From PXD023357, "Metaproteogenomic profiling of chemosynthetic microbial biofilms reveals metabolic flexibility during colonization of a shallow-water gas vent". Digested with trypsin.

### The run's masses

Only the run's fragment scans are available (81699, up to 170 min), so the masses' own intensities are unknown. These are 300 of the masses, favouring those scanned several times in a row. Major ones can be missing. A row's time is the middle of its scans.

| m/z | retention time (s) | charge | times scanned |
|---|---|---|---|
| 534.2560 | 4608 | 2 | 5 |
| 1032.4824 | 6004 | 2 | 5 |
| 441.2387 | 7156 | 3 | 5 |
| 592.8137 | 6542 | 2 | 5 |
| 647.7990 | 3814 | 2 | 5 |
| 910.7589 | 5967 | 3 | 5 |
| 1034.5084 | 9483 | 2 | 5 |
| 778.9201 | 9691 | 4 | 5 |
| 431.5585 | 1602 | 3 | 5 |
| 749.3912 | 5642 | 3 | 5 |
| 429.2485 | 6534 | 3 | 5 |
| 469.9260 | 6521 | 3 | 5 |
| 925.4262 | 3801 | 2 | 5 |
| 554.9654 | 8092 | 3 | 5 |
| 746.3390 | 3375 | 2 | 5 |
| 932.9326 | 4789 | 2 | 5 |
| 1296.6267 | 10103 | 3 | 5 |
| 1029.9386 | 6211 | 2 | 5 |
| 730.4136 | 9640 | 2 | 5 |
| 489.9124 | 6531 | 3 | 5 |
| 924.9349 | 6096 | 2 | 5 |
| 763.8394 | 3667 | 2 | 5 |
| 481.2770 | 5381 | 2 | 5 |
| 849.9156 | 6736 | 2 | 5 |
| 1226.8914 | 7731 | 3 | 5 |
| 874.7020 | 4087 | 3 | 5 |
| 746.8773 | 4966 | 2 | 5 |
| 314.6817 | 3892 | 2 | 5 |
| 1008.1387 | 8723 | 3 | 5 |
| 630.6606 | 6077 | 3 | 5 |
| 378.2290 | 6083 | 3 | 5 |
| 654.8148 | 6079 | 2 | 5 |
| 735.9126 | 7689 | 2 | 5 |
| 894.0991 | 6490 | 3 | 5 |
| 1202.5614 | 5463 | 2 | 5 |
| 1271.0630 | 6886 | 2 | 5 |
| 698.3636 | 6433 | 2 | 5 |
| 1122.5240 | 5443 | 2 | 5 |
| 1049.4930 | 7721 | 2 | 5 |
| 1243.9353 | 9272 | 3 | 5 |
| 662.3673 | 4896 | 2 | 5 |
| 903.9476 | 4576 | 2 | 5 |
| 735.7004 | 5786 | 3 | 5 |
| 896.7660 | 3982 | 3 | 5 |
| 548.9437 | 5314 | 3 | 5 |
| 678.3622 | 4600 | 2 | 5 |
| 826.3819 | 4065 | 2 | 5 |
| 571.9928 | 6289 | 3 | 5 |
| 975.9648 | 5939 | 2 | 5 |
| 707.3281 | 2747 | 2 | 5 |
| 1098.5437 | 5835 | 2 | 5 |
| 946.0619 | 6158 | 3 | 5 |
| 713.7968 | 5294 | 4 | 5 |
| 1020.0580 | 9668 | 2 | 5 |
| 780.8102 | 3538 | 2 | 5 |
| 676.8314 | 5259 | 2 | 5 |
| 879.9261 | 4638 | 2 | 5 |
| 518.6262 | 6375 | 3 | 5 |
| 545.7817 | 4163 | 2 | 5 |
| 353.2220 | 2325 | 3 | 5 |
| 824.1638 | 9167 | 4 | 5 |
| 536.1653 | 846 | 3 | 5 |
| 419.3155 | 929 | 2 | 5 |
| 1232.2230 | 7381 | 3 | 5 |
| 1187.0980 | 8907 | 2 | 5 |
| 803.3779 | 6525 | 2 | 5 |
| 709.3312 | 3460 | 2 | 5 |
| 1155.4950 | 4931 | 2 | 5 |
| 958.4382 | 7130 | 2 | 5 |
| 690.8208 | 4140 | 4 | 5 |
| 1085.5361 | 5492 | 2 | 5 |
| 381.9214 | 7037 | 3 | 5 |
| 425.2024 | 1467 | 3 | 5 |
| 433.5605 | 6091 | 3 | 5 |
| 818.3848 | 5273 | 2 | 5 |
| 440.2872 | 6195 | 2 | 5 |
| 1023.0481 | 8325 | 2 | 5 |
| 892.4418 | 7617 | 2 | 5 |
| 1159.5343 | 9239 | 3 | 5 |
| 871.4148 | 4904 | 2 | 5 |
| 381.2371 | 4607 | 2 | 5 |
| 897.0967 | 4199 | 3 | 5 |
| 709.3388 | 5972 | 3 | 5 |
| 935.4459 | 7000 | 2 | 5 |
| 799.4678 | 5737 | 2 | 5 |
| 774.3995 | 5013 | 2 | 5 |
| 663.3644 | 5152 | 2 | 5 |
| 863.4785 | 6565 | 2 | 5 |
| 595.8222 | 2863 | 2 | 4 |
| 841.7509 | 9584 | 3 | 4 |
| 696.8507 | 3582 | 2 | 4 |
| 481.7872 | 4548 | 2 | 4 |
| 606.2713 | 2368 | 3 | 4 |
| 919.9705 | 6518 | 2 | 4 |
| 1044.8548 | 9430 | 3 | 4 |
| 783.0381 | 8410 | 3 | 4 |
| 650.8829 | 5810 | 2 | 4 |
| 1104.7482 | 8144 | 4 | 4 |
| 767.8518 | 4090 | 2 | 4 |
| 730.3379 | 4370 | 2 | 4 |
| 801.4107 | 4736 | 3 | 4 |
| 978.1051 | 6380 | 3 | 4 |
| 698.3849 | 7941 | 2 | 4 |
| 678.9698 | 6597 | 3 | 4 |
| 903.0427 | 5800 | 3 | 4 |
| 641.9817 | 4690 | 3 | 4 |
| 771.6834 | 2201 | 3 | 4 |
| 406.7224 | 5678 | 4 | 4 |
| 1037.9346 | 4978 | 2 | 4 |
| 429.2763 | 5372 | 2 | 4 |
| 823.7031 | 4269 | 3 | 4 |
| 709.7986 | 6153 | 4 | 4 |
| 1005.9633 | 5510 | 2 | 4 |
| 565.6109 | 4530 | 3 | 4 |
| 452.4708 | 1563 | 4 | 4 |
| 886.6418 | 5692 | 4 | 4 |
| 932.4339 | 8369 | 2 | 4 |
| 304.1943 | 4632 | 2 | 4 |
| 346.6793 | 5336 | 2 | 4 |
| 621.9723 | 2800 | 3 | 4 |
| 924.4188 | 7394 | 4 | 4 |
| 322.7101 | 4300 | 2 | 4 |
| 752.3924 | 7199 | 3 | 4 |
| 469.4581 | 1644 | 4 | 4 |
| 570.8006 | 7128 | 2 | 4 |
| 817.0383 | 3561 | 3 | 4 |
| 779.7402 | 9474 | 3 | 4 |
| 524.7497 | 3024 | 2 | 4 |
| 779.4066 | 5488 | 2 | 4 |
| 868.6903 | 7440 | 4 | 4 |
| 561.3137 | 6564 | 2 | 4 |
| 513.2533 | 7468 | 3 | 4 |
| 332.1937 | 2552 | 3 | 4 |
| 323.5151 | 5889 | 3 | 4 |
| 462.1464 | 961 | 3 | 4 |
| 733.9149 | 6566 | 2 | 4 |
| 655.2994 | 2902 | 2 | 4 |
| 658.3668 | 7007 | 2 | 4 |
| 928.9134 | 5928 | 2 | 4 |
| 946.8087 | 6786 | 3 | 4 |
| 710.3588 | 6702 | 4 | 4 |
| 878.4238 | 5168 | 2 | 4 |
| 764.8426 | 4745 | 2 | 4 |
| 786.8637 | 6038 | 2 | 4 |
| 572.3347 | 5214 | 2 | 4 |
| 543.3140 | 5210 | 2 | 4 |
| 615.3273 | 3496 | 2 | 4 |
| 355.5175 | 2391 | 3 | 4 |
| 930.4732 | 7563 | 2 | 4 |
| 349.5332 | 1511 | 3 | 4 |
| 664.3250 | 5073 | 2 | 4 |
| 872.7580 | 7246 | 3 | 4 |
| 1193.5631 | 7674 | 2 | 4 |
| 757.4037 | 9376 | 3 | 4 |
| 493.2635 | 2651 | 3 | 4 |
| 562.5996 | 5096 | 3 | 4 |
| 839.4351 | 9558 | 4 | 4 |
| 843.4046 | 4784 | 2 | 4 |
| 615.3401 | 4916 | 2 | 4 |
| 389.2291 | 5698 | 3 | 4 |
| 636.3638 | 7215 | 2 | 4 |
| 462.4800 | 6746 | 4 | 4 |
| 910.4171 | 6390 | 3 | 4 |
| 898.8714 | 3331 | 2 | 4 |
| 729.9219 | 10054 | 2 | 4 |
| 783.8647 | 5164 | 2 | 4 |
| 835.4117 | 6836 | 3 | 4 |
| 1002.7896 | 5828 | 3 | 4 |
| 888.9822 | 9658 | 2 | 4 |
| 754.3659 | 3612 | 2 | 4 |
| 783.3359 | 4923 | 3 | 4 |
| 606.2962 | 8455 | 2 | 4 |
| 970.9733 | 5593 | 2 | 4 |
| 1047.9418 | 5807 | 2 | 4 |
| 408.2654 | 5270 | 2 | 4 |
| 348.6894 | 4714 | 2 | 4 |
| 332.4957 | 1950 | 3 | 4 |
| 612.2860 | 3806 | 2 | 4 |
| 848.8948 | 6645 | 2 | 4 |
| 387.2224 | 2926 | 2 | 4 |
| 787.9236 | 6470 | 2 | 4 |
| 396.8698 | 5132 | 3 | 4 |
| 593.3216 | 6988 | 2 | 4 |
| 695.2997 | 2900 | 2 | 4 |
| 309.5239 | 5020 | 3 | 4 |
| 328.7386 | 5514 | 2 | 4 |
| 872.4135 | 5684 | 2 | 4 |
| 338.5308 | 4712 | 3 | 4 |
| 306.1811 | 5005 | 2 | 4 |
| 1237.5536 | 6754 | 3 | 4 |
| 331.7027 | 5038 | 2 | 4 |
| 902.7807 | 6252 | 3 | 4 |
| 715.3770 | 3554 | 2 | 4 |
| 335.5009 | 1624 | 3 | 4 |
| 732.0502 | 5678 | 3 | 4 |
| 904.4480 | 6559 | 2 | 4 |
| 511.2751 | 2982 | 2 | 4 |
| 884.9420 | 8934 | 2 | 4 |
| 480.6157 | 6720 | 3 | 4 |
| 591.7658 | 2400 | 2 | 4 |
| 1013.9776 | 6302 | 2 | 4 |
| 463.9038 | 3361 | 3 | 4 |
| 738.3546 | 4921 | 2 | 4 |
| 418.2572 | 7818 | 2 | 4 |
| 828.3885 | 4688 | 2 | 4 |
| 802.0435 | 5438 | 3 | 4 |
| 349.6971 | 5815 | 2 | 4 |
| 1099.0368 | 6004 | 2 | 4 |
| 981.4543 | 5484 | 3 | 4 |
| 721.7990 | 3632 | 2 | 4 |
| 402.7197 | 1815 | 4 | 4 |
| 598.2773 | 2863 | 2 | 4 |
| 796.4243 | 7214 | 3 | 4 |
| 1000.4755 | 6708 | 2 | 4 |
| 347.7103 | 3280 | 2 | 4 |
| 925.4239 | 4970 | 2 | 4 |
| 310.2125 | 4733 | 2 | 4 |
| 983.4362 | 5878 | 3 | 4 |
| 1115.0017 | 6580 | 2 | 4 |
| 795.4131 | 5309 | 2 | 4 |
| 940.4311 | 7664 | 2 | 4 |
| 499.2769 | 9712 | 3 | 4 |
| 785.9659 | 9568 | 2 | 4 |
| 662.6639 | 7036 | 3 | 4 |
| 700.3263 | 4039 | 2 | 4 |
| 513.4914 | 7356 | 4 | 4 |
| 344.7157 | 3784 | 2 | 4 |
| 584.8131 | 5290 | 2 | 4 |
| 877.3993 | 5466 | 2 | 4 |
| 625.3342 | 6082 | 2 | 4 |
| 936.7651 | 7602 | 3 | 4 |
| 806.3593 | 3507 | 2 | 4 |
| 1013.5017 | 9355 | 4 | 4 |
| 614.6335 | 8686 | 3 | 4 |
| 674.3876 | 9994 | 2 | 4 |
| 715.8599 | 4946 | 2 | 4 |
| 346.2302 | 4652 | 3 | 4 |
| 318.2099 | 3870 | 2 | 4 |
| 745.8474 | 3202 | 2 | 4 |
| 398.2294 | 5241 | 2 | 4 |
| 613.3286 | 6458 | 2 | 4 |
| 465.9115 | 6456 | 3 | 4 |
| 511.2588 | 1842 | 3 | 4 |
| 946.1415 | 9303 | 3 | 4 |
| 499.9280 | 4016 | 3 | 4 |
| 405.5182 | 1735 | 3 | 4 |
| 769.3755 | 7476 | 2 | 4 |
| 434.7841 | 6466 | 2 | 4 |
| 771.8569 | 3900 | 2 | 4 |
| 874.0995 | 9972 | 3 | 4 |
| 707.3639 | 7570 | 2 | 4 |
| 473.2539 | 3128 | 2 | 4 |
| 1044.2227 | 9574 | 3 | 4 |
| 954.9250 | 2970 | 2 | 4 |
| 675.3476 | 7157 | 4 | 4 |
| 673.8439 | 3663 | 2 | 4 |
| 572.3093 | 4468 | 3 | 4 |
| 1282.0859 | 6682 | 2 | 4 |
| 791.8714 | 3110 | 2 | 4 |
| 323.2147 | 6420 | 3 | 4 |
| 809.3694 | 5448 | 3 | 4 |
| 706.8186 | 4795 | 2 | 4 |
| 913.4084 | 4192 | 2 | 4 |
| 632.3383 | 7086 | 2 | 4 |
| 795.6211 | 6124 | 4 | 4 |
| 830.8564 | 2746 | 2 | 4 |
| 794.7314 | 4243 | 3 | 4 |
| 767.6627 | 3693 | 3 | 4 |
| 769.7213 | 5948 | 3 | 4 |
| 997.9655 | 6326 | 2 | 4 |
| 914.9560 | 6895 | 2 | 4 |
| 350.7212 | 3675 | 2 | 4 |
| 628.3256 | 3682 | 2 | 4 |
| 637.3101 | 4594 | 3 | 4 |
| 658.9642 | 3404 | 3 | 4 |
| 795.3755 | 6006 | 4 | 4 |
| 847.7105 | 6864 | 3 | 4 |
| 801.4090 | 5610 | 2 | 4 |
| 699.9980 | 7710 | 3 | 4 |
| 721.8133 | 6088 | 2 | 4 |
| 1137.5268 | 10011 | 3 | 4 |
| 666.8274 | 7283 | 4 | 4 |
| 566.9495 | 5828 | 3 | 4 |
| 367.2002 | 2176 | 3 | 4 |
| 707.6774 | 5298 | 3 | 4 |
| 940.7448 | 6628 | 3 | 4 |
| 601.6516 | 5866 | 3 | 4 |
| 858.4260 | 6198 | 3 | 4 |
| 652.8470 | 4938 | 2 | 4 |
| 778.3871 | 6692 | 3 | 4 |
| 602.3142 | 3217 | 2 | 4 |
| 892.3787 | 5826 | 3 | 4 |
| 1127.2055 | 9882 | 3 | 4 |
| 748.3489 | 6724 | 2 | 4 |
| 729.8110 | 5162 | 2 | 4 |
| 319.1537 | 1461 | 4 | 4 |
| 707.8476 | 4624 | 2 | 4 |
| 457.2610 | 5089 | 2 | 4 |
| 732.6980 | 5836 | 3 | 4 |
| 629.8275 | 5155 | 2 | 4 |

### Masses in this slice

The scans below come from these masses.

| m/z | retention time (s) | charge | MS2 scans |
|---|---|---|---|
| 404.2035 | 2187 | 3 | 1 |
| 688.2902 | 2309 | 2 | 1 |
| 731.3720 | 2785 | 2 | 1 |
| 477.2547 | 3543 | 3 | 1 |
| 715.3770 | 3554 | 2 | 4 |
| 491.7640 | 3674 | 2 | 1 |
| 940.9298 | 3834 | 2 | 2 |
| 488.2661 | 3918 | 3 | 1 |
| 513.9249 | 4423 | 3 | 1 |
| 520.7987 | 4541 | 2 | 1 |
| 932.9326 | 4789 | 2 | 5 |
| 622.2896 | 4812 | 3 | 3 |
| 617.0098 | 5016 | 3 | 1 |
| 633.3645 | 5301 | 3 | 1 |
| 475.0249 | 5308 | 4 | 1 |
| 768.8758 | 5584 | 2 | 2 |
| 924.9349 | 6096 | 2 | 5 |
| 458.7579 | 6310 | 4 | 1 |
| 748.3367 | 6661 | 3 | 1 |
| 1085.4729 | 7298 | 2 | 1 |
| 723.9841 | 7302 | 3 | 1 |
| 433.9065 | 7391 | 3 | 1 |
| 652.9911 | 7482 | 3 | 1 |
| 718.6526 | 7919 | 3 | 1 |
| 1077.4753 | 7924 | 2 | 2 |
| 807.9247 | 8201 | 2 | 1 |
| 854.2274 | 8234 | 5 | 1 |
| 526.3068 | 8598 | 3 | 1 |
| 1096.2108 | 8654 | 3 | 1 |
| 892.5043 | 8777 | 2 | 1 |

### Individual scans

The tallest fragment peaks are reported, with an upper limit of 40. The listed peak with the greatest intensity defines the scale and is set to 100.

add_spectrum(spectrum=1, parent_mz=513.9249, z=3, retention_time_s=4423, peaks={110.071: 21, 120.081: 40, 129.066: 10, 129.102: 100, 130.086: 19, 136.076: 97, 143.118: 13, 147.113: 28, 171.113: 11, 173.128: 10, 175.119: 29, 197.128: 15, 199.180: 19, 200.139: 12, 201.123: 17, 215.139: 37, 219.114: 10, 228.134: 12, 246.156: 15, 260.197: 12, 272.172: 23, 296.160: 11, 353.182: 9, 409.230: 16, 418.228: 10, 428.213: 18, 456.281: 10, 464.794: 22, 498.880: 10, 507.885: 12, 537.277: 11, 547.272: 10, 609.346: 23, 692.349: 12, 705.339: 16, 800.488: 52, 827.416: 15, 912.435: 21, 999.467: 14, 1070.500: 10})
Top hit: DIAAVAGDSMSIHPR
Conf.: 99%
Runners-up: none found
Peak identities:
ion	m/z
y1	175.119
y2	272.172
y3	409.230
y5	609.346
y7	827.416
y9	999.467
y10	1070.500
b4-H2O	353.182
a2	201.123
int(VAG)	228.134
imm. H	110.071

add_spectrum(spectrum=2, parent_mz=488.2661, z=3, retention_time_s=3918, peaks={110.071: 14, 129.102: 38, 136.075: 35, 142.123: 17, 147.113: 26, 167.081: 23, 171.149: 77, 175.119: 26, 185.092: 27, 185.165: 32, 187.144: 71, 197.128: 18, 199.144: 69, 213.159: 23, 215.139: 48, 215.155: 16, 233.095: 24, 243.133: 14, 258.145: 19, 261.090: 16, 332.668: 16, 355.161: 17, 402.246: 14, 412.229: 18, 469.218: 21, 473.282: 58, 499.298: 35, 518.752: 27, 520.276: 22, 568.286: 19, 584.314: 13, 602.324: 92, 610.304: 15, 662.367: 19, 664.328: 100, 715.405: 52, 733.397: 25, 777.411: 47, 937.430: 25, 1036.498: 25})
Top hit: ITIVVC[Carbamidomethyl]DHIHQK
Conf.: 99%
Runners-up: none found
Peak identities:
ion	m/z
y1	147.113
y3	412.229
y5	662.367
y7	937.430
y7^2	469.218
y8	1036.498
y8^2	518.752
y9^2	568.286
b2	215.139
y1-H2O	129.102
y2-NH3	258.145
b2-H2O	197.128
a2	187.144
imm. H	110.071

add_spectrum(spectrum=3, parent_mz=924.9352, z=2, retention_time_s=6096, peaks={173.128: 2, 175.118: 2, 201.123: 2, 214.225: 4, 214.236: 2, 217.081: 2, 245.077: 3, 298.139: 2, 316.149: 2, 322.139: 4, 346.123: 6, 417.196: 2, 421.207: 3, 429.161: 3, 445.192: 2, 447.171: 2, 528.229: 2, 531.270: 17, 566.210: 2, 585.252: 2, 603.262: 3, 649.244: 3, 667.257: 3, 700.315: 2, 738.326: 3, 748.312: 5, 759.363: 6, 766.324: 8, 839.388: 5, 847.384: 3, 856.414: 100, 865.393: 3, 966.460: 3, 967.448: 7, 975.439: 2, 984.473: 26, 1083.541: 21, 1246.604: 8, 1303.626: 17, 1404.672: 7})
Top hit: VTDETGYVQPPMPQMR
Conf.: 99%
Runners-up: none found
Peak identities:
ion	m/z
y1	175.118
y4	531.270
y6	759.363
y7	856.414
y8	984.473
y9	1083.541
y10	1246.604
y11	1303.626
y12	1404.672
b2	201.123
b3	316.149
b4	445.192
b6	603.262
b7	766.324
b8	865.393
y7-NH3	839.388
y8-NH3	967.448
b3-H2O	298.139
b5-H2O	528.229
b6-H2O	585.252
b7-H2O	748.312
b8-H2O	847.384
b9-H2O	975.439
a2	173.128
a4	417.196
a7	738.326
int(TD)	217.081
int(DE)	245.077
int(TGY)	322.139
int(TDE)	346.123
int(TGYV)	421.207
int(TDET)	447.171

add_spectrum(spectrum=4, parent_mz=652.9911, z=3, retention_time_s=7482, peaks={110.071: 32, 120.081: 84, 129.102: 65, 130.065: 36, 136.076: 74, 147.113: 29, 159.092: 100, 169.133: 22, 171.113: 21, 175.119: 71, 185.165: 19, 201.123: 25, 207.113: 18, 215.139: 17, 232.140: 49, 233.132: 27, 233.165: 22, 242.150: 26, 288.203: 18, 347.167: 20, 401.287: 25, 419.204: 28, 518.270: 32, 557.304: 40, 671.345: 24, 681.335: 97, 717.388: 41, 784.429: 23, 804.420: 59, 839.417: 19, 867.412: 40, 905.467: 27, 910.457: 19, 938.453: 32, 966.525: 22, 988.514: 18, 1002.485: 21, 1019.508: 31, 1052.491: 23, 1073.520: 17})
Top hit: RFDVYWANTSSNDIIR
Conf.: 99%
Runners-up: none found
Peak identities:
ion	m/z
y1	175.119
y2	288.203
y3	401.287
y6	717.388
y7	804.420
y8	905.467
y9	1019.508
b3	419.204
b4	518.270
b5	681.335
b6	867.412
b7	938.453
b8	1052.491
y9-NH3	1002.485
y10-NH3	1073.520
a6	839.417
a7	910.457
imm. F	120.081
imm. Y	136.076
imm. W	159.092

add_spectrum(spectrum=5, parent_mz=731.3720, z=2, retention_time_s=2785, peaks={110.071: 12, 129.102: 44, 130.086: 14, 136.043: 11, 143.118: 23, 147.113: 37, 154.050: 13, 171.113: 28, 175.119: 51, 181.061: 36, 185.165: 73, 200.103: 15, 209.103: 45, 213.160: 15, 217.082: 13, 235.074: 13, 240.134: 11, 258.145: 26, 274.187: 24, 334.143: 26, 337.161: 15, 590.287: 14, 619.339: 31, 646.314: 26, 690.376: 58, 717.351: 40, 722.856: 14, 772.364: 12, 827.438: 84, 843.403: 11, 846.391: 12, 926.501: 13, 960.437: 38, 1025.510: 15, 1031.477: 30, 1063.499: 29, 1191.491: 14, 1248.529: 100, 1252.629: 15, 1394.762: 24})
Top hit: GLM[Dioxidation]TTVHAATATQK
Conf.: 90%
Runners-up: none found
Peak identities:
ion	m/z
y1	147.113
y6	619.339
y7	690.376
y8	827.438
y9	926.501
y12^2	646.314
b2	171.113
b3	334.143
b7	772.364
b8	843.403
y1-H2O	129.102
y1-NH3	130.086
y2-NH3	258.145
a2	143.118
p-NH3^2	722.856
imm. H	110.071

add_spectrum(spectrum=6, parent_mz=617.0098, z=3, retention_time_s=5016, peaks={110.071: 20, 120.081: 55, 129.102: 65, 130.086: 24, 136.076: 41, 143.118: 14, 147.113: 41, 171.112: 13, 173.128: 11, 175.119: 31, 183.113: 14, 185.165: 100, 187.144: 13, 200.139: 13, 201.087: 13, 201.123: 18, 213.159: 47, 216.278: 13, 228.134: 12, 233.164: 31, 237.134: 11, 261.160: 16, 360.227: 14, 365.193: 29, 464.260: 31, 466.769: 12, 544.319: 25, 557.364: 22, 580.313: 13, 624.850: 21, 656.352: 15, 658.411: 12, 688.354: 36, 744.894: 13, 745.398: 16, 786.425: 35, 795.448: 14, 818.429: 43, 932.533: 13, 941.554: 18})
Top hit: IVFLTDAM[Oxidation]PNRGELKK picked at isotope +1
Conf.: 90%
Runners-up: none found
Peak identities:
ion	m/z
y1	147.113
y8	941.554
y10^2	580.313
y12^2	688.354
y13^2	744.894
y14^2	818.429
b2	213.159
b3	360.227
y1-H2O	129.102
y1-NH3	130.086
y12-CH4SO^2	656.352
y14-CH4SO^2	786.425
a2	185.165
int(FL-CO)	233.164
int(FL)	261.160
imm. F	120.081
y13^2 iso1	745.398

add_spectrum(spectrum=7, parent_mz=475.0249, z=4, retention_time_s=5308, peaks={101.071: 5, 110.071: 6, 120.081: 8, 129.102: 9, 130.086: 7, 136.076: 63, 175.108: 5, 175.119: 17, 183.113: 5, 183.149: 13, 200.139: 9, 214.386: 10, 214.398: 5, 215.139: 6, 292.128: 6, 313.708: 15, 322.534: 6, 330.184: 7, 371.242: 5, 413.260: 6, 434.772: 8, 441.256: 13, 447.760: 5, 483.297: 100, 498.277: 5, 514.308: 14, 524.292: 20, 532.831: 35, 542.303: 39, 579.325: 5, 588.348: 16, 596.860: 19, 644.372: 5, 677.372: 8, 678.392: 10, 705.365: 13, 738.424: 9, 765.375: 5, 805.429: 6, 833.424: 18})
Top hit: RVGGATYQVPIEVRPVR
Conf.: 99%
Runners-up: none found
Peak identities:
ion	m/z
y1	175.119
y3	371.242
y5^2	313.708
y7^2	434.772
y8^2	483.297
y8^3	322.534
y9^2	532.831
y10^2	596.860
y11^2	678.392
b5	441.256
b6	542.303
b7	705.365
b8	833.424
y6-NH3	738.424
y10-NH3^2	588.348
b2-NH3^2	120.081
b6-H2O	524.292
a5	413.260
a6	514.308
a7	677.372
a8	805.429
int(YQ)	292.128
imm. Q	101.071
imm. Y	136.076

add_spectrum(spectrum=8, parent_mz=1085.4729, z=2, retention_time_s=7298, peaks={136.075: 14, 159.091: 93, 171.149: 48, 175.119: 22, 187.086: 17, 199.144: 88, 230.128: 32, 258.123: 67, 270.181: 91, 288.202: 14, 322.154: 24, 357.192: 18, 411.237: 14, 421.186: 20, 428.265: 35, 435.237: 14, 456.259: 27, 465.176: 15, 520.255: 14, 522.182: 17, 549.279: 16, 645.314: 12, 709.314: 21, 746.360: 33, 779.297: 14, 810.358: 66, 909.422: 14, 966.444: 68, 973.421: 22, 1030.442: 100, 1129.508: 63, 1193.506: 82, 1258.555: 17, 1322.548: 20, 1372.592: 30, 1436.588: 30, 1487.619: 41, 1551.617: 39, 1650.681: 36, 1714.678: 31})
Top hit: VVAWYDNEYGYTC[Carbamidomethyl]NM[Oxidation]LR
Conf.: 99%
Runners-up: none found
Peak identities:
ion	m/z
y1	175.119
y2	288.202
y3	435.237
y4	549.279
y5	709.314
y6	810.358
y7	973.421
y8	1030.442
y9	1193.506
y10	1322.548
y11	1436.588
y12	1551.617
y13	1714.678
b2	199.144
b3	270.181
b4	456.259
y5-CH4SO	645.314
y6-CH4SO	746.360
y7-CH4SO	909.422
y8-CH4SO	966.444
y9-CH4SO	1129.508
y10-CH4SO	1258.555
y11-CH4SO	1372.592
y12-CH4SO	1487.619
y13-CH4SO	1650.681
a2	171.149
a4	428.265
int(AW-CO)	230.128
int(AW)	258.123
int(VAW)	357.192
int(AWY)	421.186
int(WYD)	465.176
int(VAWY)	520.255
int(YDNE)	522.182
imm. Y	136.075
imm. W	159.091

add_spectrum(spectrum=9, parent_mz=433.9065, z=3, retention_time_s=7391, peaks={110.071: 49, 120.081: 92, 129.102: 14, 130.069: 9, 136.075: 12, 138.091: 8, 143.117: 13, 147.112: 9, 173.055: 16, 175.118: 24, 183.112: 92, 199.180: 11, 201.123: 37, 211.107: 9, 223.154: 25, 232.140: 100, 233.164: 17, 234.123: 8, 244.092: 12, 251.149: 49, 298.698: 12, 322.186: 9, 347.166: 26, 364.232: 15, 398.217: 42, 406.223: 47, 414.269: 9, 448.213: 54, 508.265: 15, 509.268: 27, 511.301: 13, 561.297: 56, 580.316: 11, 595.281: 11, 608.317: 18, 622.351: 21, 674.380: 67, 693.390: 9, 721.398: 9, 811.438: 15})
Top hit: EVFLHLITDGR
Conf.: 99%
Runners-up: none found
Peak identities:
ion	m/z
y1	175.118
y2	232.140
y3	347.166
y4	448.213
y5	561.297
y6	674.380
y7	811.438
y7^2	406.223
b2-H2O	211.107
b5-H2O	608.317
b6-H2O	721.398
a2	201.123
int(DG)	173.055
int(LH-CO)	223.154
int(LH)	251.149
int(LHL)	364.232
int(FLH)	398.217
int(FLHL)	511.301
imm. H	110.071
imm. F	120.081

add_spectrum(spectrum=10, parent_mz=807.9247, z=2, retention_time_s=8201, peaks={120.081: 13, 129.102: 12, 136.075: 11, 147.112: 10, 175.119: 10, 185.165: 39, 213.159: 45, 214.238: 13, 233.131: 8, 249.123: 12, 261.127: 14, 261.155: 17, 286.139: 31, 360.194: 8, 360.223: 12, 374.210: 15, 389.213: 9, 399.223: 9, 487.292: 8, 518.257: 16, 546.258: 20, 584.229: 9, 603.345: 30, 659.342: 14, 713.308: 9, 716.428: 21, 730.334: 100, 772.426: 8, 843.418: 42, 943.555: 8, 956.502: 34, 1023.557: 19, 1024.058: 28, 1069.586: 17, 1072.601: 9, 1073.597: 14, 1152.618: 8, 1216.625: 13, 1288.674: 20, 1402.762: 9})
Top hit: ADVIM[Oxidation]ILLPDENQK
Conf.: 99%
Runners-up: none found
Peak identities:
ion	m/z
y1	147.112
y3	389.213
y4	518.257
y6	730.334
y7	843.418
y8	956.502
y9	1069.586
y10	1216.625
b3	286.139
b4	399.223
b5	546.258
b6	659.342
b7	772.426
y1-H2O	129.102
y6-NH3	713.308
y10-CH4SO	1152.618
int(VI-CO)	185.165
int(VI)	213.159
int(IM[Oxidation]-CO)	233.131
int(IM[Oxidation])	261.127
int(VIM[Oxidation])	360.194
int(IM[Oxidation]I)	374.210
int(IM[Oxidation]IL)	487.292
int(PDENQ)	584.229

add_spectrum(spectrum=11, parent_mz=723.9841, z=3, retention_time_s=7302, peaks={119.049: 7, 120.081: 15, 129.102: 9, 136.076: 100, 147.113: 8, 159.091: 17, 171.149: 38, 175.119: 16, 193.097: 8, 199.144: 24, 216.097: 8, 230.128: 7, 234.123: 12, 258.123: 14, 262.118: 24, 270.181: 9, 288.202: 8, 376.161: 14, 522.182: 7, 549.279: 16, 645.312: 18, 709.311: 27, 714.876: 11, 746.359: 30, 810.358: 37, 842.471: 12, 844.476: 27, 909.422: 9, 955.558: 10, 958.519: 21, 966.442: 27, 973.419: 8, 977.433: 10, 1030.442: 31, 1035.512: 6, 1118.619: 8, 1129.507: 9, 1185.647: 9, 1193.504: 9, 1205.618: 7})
Same neutral mass as scan 8, at another charge and at about the same time. The peaks in common include scan 8's y1, y2, y4, y5, y6, y7, y8 and y9.
Top hit: VVAWYDNEYGYTC[Carbamidomethyl]NM[Oxidation]LR
Conf.: 99%
Runners-up: none found
Peak identities:
ion	m/z
y1	175.119
y2	288.202
y4	549.279
y5	709.311
y6	810.358
y7	973.419
y8	1030.442
y9	1193.504
b2	199.144
b3	270.181
b8	977.433
y5-CH4SO	645.312
y6-CH4SO	746.359
y7-CH4SO	909.422
y8-CH4SO	966.442
y9-CH4SO	1129.507
a2	171.149
int(AW-CO)	230.128
int(AW)	258.123
int(YDNE)	522.182
imm. Y	136.076
imm. W	159.091

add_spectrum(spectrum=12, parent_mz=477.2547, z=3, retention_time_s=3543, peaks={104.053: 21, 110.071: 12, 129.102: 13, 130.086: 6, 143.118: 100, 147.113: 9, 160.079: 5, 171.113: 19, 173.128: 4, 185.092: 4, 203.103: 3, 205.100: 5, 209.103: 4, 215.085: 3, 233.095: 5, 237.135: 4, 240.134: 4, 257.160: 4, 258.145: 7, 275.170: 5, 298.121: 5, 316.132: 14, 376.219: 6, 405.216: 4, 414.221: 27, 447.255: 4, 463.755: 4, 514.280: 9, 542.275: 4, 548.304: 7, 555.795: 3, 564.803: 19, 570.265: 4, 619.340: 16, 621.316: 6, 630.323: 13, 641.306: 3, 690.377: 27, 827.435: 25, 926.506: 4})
Against scan 5, this peptide measures about 31.99 Da lighter. The peaks in common include scan 5's b2, y1, y6, y7, y8 and y9. Moved by the same mass, divided by the ion's charge: that scan's y12^2 to 630.323.
Top hit: GLMTTVHAATATQK
Conf.: 99%
Runners-up: none found
Peak identities:
ion	m/z
y1	147.113
y2	275.170
y3	376.219
y4	447.255
y5	548.304
y6	619.340
y7	690.377
y8	827.435
y8^2	414.221
y9	926.506
y9^2	463.755
y10^2	514.280
y11^2	564.803
y12^2	630.323
b2	171.113
y1-H2O	129.102
y1-NH3	130.086
y2-H2O	257.160
y2-NH3	258.145
y8-H2O^2	405.216
y11-H2O^2	555.795
y12-H2O^2	621.316
a2	143.118
int(TT-H2O)	185.092
int(TT)	203.103
int(MT-CO)	205.100
int(HA)	209.103
int(MT-H2O)	215.085
int(MT)	233.095
int(VH)	237.135
imm. M	104.053
imm. H	110.071

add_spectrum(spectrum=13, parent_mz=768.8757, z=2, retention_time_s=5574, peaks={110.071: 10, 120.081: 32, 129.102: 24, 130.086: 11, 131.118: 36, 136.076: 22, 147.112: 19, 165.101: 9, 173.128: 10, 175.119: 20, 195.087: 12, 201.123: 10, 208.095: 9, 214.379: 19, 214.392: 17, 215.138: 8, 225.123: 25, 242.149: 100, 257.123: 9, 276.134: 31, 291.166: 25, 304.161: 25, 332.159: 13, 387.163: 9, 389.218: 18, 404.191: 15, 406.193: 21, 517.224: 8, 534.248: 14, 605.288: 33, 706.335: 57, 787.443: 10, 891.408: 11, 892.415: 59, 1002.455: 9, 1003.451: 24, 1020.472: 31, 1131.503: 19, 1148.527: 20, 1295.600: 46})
Top hit: LQFQQWTAQDGSK
Conf.: 99%
Runners-up: none found
Peak identities:
ion	m/z
y1	147.112
y3	291.166
y4	406.193
y5	534.248
y6	605.288
y7	706.335
y8	892.415
y9	1020.472
y10	1148.527
y11	1295.600
b2	242.149
b3	389.218
y1-H2O	129.102
y1-NH3	130.086
y5-NH3	517.224
y9-H2O	1002.455
y9-NH3	1003.451
y10-NH3	1131.503
b2-NH3	225.123
int(QQ)	257.123
int(QF)	276.134
int(QFQ)	404.191
imm. F	120.081

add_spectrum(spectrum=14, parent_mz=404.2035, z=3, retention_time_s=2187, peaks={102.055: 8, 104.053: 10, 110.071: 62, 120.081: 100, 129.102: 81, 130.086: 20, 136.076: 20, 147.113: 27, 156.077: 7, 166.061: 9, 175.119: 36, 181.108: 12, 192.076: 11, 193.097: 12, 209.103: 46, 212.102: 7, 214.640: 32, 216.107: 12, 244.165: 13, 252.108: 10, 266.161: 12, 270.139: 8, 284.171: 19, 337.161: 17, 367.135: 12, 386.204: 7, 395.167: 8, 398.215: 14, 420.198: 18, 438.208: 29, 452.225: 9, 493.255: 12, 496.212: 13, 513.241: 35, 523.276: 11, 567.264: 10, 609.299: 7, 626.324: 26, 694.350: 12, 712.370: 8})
Top hit: AHQTFLDNHK
Conf.: 99%
Runners-up: none found
Peak identities:
ion	m/z
y1	147.113
y2	284.171
y3	398.215
y4	513.241
y5	626.324
b2	209.103
b3	337.161
b4	438.208
y1-H2O	129.102
y1-NH3	130.086
y2-H2O	266.161
y4-NH3	496.212
y5-NH3	609.299
b4-H2O	420.198
b5-H2O	567.264
a2	181.108
int(NH)	252.108
int(DNH)	367.135
imm. H	110.071
imm. F	120.081

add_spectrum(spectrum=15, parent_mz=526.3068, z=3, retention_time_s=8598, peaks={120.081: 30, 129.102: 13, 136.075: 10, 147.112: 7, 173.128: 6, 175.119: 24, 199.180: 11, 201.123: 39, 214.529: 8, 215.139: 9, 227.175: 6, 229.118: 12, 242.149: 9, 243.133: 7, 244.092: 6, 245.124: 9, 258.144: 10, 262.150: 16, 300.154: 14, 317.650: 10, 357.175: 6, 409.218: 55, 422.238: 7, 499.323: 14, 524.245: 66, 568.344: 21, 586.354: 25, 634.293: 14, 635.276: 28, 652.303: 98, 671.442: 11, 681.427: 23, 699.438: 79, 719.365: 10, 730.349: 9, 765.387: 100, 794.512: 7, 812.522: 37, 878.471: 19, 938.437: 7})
Top hit: KSVALSLILQDFSR
Conf.: 99%
Runners-up: none found
Peak identities:
ion	m/z
y1	175.119
y2	262.150
y3	409.218
y4	524.245
y5	652.303
y6	765.387
y7	878.471
b5	499.323
b6	586.354
b7	699.438
b8	812.522
y2-NH3	245.124
y5-H2O	634.293
y5-NH3	635.276
y5-H2O^2	317.650
b6-H2O	568.344
b7-H2O	681.427
b8-H2O	794.512
a7	671.442
int(LS-CO)	173.128
int(LI-CO)	199.180
int(LS)	201.123
int(LI)	227.175
int(LQ)	242.149
int(QD)	244.092
int(SVA)	258.144
int(LQD)	357.175
imm. F	120.081

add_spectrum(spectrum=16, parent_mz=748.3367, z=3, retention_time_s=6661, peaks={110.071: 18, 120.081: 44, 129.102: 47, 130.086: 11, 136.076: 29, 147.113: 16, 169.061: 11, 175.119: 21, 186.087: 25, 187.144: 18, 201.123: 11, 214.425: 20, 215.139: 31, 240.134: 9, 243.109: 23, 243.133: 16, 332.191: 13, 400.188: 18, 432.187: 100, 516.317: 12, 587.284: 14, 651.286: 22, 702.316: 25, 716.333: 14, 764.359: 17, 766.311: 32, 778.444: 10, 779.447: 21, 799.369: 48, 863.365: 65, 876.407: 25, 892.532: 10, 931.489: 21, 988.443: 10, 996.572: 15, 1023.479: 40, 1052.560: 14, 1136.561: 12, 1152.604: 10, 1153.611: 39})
Top hit: FKIDEQDFIEDPN[Deamidated]GM[Oxidation]NASR
Conf.: 90%
Runners-up: none found
Peak identities:
ion	m/z
y1	175.119
y6	651.286
y7	766.311
y8	863.365
y8^2	432.187
b7	876.407
b8	1023.479
b9	1136.561
y7-CH4SO	702.316
y8-CH4SO	799.369
y8-CH4SO^2	400.188
imm. F	120.081

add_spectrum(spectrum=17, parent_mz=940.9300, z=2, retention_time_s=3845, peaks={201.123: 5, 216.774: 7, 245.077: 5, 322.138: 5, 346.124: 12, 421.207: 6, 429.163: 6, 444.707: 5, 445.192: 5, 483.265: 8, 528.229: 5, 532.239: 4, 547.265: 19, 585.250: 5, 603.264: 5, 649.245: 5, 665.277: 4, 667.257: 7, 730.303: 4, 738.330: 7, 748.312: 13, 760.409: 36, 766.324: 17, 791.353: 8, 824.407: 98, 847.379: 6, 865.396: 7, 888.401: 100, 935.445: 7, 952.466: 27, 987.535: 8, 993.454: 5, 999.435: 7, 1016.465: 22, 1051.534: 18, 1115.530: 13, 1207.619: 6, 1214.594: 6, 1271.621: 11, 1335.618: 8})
Compared with scan 3, this peptide measures about 31.99 Da heavier. Recurring here: scan 3's b2, b4, b6, b7 and b8. Shifted by that mass: that scan's y6 to 791.353, y7 to 888.401, y8 to 1016.465, y9 to 1115.530, y11 to 1335.618.
Top hit: VTDETGYVQPPM[Oxidation]PQM[Oxidation]R
Conf.: 99%
Runners-up: none found
Peak identities:
ion	m/z
y4	547.265
y6	791.353
y7	888.401
y8	1016.465
y9	1115.530
y11	1335.618
b2	201.123
b4	445.192
b6	603.264
b7	766.324
b8	865.396
b9	993.454
y4-CH4SO	483.265
y7-CH4SO	824.407
y8-CH4SO	952.466
y8-NH3	999.435
y9-CH4SO	1051.534
y10-CH4SO	1214.594
y11-CH4SO	1271.621
b5-H2O	528.229
b6-H2O	585.250
b7-H2O	748.312
b8-H2O	847.379
a7	738.330
int(DE)	245.077
int(TGY)	322.138
int(TDE)	346.124
int(TGYV)	421.207

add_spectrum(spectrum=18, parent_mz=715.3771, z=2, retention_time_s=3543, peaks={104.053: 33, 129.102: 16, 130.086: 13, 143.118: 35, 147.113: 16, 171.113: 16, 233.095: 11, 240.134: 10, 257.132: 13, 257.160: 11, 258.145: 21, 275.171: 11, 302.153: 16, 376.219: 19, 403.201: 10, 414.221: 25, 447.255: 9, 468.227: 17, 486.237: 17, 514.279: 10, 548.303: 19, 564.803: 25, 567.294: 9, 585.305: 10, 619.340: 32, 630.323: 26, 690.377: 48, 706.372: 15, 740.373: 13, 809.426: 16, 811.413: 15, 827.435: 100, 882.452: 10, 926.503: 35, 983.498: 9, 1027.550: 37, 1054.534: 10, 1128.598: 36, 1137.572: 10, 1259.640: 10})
The same neutral mass as scan 12, at another charge and at about the same time. Shared peaks include scan 12's y6, y7, y8, y8^2, y9, y10^2, y11^2 and y12^2.
Top hit: GLMTTVHAATATQK
Conf.: 99%
Runners-up: none found
Peak identities:
ion	m/z
y1	147.113
y2	275.171
y3	376.219
y4	447.255
y5	548.303
y6	619.340
y7	690.377
y8	827.435
y8^2	414.221
y9	926.503
y10	1027.550
y10^2	514.279
y11	1128.598
y11^2	564.803
y12	1259.640
y12^2	630.323
b2	171.113
b3	302.153
b4	403.201
b7	740.373
b8	811.413
b9	882.452
b10	983.498
b11	1054.534
y1-H2O	129.102
y1-NH3	130.086
y2-H2O	257.160
y2-NH3	258.145
y8-H2O	809.426
b5-H2O	486.237
b6-H2O	585.305
b12-H2O	1137.572
a2	143.118
p-H2O^2	706.372
int(MT)	233.095
imm. M	104.053

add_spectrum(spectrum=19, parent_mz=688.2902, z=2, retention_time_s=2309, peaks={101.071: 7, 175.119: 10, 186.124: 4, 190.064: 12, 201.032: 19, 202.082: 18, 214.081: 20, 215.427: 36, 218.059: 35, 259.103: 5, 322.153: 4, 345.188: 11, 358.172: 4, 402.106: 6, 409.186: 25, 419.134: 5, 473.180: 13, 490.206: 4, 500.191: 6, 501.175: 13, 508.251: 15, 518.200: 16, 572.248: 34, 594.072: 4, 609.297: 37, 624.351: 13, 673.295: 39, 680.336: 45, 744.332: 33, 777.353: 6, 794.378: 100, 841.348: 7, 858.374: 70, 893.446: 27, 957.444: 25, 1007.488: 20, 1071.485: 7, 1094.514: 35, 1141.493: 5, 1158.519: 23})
Top hit: GC[Carbamidomethyl]SNVNATYSM[Oxidation]R
Conf.: 99%
Runners-up: none found
Peak identities:
ion	m/z
y1	175.119
y2	322.153
y3	409.186
y4	572.248
y5	673.295
y6	744.332
y7	858.374
y8	957.444
y9	1071.485
y10	1158.519
b2	218.059
b4	419.134
b5	518.200
y3-CH4SO	345.188
y4-CH4SO	508.251
y5-CH4SO	609.297
y6-CH4SO	680.336
y7-CH4SO	794.378
y7-NH3	841.348
y8-CH4SO	893.446
y9-CH4SO	1007.488
y10-CH4SO	1094.514
y10-NH3	1141.493
b4-NH3	402.106
b5-H2O	500.191
b5-NH3	501.175
a2	190.064
a5	490.206
int(SN)	202.082

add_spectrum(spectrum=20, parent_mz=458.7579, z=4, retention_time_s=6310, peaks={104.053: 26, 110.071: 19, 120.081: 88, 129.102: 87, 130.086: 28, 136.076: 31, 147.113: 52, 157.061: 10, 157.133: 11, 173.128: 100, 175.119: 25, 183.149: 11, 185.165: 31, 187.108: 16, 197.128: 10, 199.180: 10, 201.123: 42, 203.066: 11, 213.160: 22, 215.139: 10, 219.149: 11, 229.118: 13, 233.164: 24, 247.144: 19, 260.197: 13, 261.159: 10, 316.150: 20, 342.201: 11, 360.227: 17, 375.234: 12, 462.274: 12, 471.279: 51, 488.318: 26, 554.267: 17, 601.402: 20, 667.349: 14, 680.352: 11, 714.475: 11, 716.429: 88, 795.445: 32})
Top hit: IVFLTDAMPNRGELKK
Conf.: 90%
Runners-up: none found
Peak identities:
ion	m/z
y1	147.113
y8^2	471.279
y12^2	680.352
b2	213.160
b3	360.227
y1-H2O	129.102
y1-NH3	130.086
y8-H2O^2	462.274
a2	185.165
int(PNRGE)	554.267
int(PNRGEL)	667.349
imm. M	104.053
imm. F	120.081

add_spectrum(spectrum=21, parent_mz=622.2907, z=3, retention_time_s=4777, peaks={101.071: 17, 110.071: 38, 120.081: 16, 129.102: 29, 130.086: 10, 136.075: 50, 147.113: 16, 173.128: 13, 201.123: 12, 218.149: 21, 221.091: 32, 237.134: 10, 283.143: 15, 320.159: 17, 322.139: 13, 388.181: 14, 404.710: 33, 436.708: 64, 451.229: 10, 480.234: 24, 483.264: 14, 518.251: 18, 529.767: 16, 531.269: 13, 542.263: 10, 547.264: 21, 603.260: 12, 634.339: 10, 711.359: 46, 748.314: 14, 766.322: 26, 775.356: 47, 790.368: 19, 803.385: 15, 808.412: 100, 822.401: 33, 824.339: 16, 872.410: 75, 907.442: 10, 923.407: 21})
Top hit: VTDETGYVQPPMPQM[Oxidation]R
Conf.: 50%
Runners-up: VTDETGYVQPPM[Oxidation]PQMR (confidence 40%)
Positional isomers that this scan does not fully resolve.
Peak identities for the first candidate:
ion	m/z
y4	547.264
y6	775.356
y6^2	388.181
y7	872.410
y7^2	436.708
b2	201.123
b6	603.260
b7	766.322
y4-CH4SO	483.264
y6-CH4SO	711.359
y7-CH4SO	808.412
y7-CH4SO^2	404.710
b7-H2O	748.314
a2	173.128
int(GYV)	320.159
int(TGY)	322.139
imm. Q	101.071
imm. Y	136.075

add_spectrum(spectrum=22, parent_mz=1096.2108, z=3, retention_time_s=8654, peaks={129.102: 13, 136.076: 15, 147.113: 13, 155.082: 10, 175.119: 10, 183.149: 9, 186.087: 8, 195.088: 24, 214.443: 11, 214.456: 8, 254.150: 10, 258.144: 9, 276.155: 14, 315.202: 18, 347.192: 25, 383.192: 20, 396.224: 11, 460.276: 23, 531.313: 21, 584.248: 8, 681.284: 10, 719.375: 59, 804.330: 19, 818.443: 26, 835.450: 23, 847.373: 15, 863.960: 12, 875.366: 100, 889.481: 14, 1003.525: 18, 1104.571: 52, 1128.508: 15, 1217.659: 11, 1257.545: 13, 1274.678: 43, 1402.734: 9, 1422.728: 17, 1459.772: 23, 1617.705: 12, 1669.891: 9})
Top hit: GHPEYGYAPGVETTTGPLGQGITNAVGMAIAEK
Conf.: 99%
Runners-up: none found
Peak identities:
ion	m/z
y1	147.113
y2	276.155
y3	347.192
y4	460.276
y5	531.313
y7	719.375
y8	818.443
y9	889.481
y10	1003.525
y11	1104.571
y12	1217.659
y13	1274.678
y14	1402.734
y17	1669.891
y17^2	835.450
y18^2	863.960
b2	195.088
b5	584.248
b7	804.330
b8	875.366
b11	1128.508
b12	1257.545
b16	1617.705
y1-H2O	129.102
y2-H2O	258.144
a8	847.373
int(PG)	155.082
int(GQ)	186.087
int(PGV)	254.150
int(PGVE)	383.192
int(PLGQ)	396.224
int(PEYGYA)	681.284
imm. Y	136.076

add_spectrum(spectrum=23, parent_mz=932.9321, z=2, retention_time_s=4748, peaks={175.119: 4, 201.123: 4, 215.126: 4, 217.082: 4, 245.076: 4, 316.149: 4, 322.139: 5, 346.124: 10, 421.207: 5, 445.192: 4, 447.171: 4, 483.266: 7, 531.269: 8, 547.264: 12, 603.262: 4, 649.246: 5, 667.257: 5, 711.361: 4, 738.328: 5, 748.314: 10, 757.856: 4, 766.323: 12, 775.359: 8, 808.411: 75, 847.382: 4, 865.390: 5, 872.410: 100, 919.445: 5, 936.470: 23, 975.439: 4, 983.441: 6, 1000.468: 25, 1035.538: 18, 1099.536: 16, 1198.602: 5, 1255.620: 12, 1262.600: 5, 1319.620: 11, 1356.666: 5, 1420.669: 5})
Relative to scan 17, the neutral mass is about 16.00 Da lighter. The peaks in common include scan 17's b2, b4, b6, b7, b8 and y4. Shifted by that mass: that scan's y6 to 775.359, y7 to 872.410, y8 to 1000.468, y9 to 1099.536, y11 to 1319.620.
Top hit: VTDETGYVQPPMPQM[Oxidation]R
Conf.: 75%
Runners-up: VTDETGYVQPPM[Oxidation]PQMR (confidence 25%)
Positional isomers that this scan does not fully resolve.
Peak identities for the first candidate:
ion	m/z
y1	175.119
y4	547.264
y6	775.359
y7	872.410
y8	1000.468
y9	1099.536
y10	1262.600
y11	1319.620
y12	1420.669
b2	201.123
b3	316.149
b4	445.192
b6	603.262
b7	766.323
b8	865.390
y4-CH4SO	483.266
y6-CH4SO	711.361
y7-CH4SO	808.411
y8-CH4SO	936.470
y8-NH3	983.441
y9-CH4SO	1035.538
y10-CH4SO	1198.602
y11-CH4SO	1255.620
y12-CH4SO	1356.666
b7-H2O	748.314
b8-H2O	847.382
b9-H2O	975.439
a7	738.328
int(TD)	217.082
int(DE)	245.076
int(TGY)	322.139
int(TDE)	346.124
int(TGYV)	421.207
int(TDET)	447.171

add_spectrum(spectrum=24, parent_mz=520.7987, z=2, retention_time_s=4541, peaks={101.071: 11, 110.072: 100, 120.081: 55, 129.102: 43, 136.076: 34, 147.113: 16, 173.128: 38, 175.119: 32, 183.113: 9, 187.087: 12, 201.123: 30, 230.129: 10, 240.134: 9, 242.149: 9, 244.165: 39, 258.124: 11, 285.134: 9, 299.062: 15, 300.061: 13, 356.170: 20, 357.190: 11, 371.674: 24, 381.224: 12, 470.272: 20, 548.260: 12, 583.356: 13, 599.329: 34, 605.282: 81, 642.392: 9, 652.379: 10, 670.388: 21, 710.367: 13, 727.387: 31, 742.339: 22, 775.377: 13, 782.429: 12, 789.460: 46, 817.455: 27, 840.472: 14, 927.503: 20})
Top hit: LSIQAFHPK
Conf.: 99%
Runners-up: none found
Peak identities:
ion	m/z
y1	147.113
y2	244.165
y3	381.224
y5	599.329
y6	727.387
y7	840.472
y8	927.503
b2	201.123
y1-H2O	129.102
y6-NH3	710.367
b2-H2O	183.113
a2	173.128
int(IQ)	242.149
int(FH)	285.134
int(AFH)	356.170
imm. Q	101.071
imm. H	110.072
imm. F	120.081

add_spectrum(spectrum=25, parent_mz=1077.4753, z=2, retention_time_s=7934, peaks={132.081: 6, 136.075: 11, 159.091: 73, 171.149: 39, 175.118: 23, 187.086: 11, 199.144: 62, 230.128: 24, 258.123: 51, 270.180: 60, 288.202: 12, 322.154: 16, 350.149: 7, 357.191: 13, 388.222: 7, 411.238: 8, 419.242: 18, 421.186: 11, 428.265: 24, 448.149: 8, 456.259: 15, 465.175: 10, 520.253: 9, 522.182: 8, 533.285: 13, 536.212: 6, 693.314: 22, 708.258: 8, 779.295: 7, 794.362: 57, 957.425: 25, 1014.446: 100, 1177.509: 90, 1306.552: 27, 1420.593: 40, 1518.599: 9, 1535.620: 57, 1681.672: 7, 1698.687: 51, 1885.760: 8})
Against scan 11, the neutral mass is about 15.99 Da lighter. Shared peaks include scan 11's b2, b3, y1 and y2. Shifted by that mass: that scan's y4 to 533.285, y5 to 693.314, y6 to 794.362, y7 to 957.425, y8 to 1014.446.
Top hit: VVAWYDNEYGYTC[Carbamidomethyl]NMLR
Conf.: 99%
Runners-up: none found
Peak identities:
ion	m/z
y1	175.118
y2	288.202
y3	419.242
y4	533.285
y5	693.314
y6	794.362
y7	957.425
y8	1014.446
y9	1177.509
y10	1306.552
y11	1420.593
y12	1535.620
y13	1698.687
b2	199.144
b3	270.180
b4	456.259
y12-NH3	1518.599
a2	171.149
a4	428.265
int(AW-CO)	230.128
int(AW)	258.123
int(WY-CO)	322.154
int(WY)	350.149
int(VAW)	357.191
int(AWY)	421.186
int(WYD)	465.175
int(VAWY)	520.253
int(YDNE)	522.182
int(AWYD)	536.212
imm. Y	136.075
imm. W	159.091

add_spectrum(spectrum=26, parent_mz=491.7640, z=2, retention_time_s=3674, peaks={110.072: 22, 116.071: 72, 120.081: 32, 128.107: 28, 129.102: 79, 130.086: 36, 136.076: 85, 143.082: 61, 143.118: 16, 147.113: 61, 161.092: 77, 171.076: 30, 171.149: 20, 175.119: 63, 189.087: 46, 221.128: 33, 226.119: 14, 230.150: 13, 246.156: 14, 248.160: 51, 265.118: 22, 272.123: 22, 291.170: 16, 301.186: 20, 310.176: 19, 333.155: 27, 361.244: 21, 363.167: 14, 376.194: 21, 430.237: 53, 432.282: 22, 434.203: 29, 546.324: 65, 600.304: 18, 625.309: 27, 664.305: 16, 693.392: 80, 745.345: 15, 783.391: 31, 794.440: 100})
Top hit: STTFNALTK
Conf.: 99%
Runners-up: none found
Peak identities:
ion	m/z
y1	147.113
y2	248.160
y3	361.244
y4	432.282
y5	546.324
y6	693.392
y7	794.440
b2	189.087
y1-H2O	129.102
y1-NH3	130.086
y2-H2O	230.150
b2-H2O	171.076
b3-H2O	272.123
a2	161.092
int(FNA)	333.155
int(TFN)	363.167
int(TFNA)	434.203
imm. F	120.081

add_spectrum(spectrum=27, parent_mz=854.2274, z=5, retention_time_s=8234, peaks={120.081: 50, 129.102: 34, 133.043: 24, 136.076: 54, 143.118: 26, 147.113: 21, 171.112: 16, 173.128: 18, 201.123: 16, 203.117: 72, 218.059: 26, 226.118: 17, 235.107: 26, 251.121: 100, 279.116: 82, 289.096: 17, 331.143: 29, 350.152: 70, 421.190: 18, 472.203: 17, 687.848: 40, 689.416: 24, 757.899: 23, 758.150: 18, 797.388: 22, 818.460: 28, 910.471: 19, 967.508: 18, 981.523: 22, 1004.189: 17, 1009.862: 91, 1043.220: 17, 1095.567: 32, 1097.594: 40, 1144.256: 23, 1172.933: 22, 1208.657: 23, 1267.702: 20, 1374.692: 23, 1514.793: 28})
Top hit: FMAAC[Carbamidomethyl]GLSSDVVP[Oxidation]QLHQTTIFSSHEALLLNYEEALTKK picked at isotope +2
Conf.: 35%
Runners-up: FMAAC[Carbamidomethyl]GLSSDVVPQLH[Oxidation]QTTIFSSHEALLLNYEEALTKK picked at isotope +2 (confidence 25%); FMAAC[Carbamidomethyl]GLSSDVVPQLHQTTIFSSH[Oxidation]EALLLNYEEALTKK picked at isotope +2 (confidence 25%); another sequence or form (confidence 15%)
Positional isomers that this scan does not fully resolve.
Peak identities for the first candidate:
ion	m/z
y1	147.113
y6	689.416
y7	818.460
y8	981.523
y9	1095.567
y10	1208.657
y26^3	1009.862
b2	279.116
b3	350.152
b4	421.190
y1-H2O	129.102
a2	251.121
int(GL-CO)	143.118
int(GL)	171.112
int(LS-CO)	173.128
int(LS)	201.123
int(C[Carbamidomethyl]G)	218.059
int(FS)	235.107
int(AC[Carbamidomethyl]G)	289.096
int(C[Carbamidomethyl]GL)	331.143
imm. F	120.081
imm. C(cam)	133.043
imm. Y	136.076

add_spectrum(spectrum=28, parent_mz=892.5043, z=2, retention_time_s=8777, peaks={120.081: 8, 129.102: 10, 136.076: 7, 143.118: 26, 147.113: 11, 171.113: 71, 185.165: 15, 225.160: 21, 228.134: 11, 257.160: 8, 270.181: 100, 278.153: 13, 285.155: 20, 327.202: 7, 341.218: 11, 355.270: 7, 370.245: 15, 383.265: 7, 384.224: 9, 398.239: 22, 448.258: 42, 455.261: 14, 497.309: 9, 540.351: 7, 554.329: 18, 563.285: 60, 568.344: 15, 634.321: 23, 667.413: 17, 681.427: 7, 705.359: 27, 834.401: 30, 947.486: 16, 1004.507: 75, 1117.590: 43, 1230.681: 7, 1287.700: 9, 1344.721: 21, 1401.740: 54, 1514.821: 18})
Top hit: no peptide assigned

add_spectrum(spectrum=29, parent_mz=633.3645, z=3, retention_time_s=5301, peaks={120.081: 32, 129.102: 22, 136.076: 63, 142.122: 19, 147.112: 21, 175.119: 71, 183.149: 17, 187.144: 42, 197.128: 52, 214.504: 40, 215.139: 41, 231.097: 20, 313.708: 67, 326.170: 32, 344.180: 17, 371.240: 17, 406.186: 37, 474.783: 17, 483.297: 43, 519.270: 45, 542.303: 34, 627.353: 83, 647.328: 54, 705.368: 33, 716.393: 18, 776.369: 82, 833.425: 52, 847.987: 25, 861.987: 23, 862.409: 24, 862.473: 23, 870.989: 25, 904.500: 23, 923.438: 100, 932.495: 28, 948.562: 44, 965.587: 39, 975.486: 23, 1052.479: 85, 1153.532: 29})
Top hit: RVGGATYQVPIEVRPVR picked at isotope +1
Conf.: 99%
Runners-up: none found
Peak identities:
ion	m/z
y1	175.119
y3	371.240
y5^2	313.708
y8	965.587
y8^2	483.297
y16^2	870.989
b6	542.303
b7	705.368
b8	833.425
b9	932.495
b16^2	861.987
y8-NH3	948.562
y8-NH3^2	474.783
y16-NH3^2	862.473
b2-NH3^2	120.081
b7-H2O^2	344.180
a9	904.500
p-NH3^3	627.353
int(VP)	197.128
imm. Y	136.076

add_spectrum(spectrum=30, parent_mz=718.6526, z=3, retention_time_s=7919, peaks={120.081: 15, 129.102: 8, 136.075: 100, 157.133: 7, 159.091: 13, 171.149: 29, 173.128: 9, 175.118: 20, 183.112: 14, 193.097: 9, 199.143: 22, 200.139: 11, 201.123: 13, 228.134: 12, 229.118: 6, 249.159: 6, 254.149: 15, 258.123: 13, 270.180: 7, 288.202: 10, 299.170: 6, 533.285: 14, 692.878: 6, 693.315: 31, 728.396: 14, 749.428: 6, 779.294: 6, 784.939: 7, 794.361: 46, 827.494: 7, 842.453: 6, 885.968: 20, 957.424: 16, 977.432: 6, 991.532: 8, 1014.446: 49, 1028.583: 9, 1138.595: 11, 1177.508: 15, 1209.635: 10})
The same neutral mass as scan 25, at another charge and at about the same time. The peaks in common include that scan's y1, y2, y4, y5, y6, y7, y8 and y9.
Top hit: VVAWYDNEYGYTC[Carbamidomethyl]NMLR
Conf.: 99%
Runners-up: none found
Peak identities:
ion	m/z
y1	175.118
y2	288.202
y4	533.285
y5	693.315
y6	794.361
y7	957.424
y8	1014.446
y9	1177.508
b2	199.143
b3	270.180
b8	977.432
a2	171.149
int(AW)	258.123
imm. Y	136.075
imm. W	159.091

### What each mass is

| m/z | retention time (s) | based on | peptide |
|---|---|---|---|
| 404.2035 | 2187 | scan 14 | AHQTFLDNHK |
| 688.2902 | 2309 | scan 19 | GC[Carbamidomethyl]SNVNATYSM[Oxidation]R |
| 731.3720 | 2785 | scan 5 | GLM[Dioxidation]TTVHAATATQK |
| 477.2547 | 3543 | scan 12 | GLMTTVHAATATQK |
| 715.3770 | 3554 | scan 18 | GLMTTVHAATATQK |
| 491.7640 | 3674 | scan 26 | STTFNALTK |
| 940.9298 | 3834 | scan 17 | VTDETGYVQPPM[Oxidation]PQM[Oxidation]R |
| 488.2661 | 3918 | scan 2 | ITIVVC[Carbamidomethyl]DHIHQK |
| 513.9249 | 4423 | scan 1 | DIAAVAGDSMSIHPR |
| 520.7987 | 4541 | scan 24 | LSIQAFHPK |
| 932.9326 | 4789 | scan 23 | VTDETGYVQPPMPQM[Oxidation]R (site uncertain) |
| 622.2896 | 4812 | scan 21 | VTDETGYVQPPMPQM[Oxidation]R (site uncertain) |
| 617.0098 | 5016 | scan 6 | IVFLTDAM[Oxidation]PNRGELKK picked at isotope +1 |
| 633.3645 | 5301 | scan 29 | RVGGATYQVPIEVRPVR picked at isotope +1 |
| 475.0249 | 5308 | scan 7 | RVGGATYQVPIEVRPVR |
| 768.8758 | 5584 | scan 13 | LQFQQWTAQDGSK |
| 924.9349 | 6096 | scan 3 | VTDETGYVQPPMPQMR |
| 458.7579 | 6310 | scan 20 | IVFLTDAMPNRGELKK |
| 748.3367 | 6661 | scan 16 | FKIDEQDFIEDPN[Deamidated]GM[Oxidation]NASR |
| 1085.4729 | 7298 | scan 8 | VVAWYDNEYGYTC[Carbamidomethyl]NM[Oxidation]LR |
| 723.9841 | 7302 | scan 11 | VVAWYDNEYGYTC[Carbamidomethyl]NM[Oxidation]LR |
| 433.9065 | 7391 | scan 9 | EVFLHLITDGR |
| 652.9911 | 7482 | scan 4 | RFDVYWANTSSNDIIR |
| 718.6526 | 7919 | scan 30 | VVAWYDNEYGYTC[Carbamidomethyl]NMLR |
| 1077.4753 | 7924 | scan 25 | VVAWYDNEYGYTC[Carbamidomethyl]NMLR |
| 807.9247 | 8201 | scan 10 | ADVIM[Oxidation]ILLPDENQK |
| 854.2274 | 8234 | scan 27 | FMAAC[Carbamidomethyl]GLSSDVVP[Oxidation]QLHQTTIFSSHEALLLNYEEALTKK picked at isotope +2 (site uncertain) |
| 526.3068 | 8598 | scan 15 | KSVALSLILQDFSR |
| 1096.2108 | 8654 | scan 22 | GHPEYGYAPGVETTTGPLGQGITNAVGMAIAEK |
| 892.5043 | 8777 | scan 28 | no label |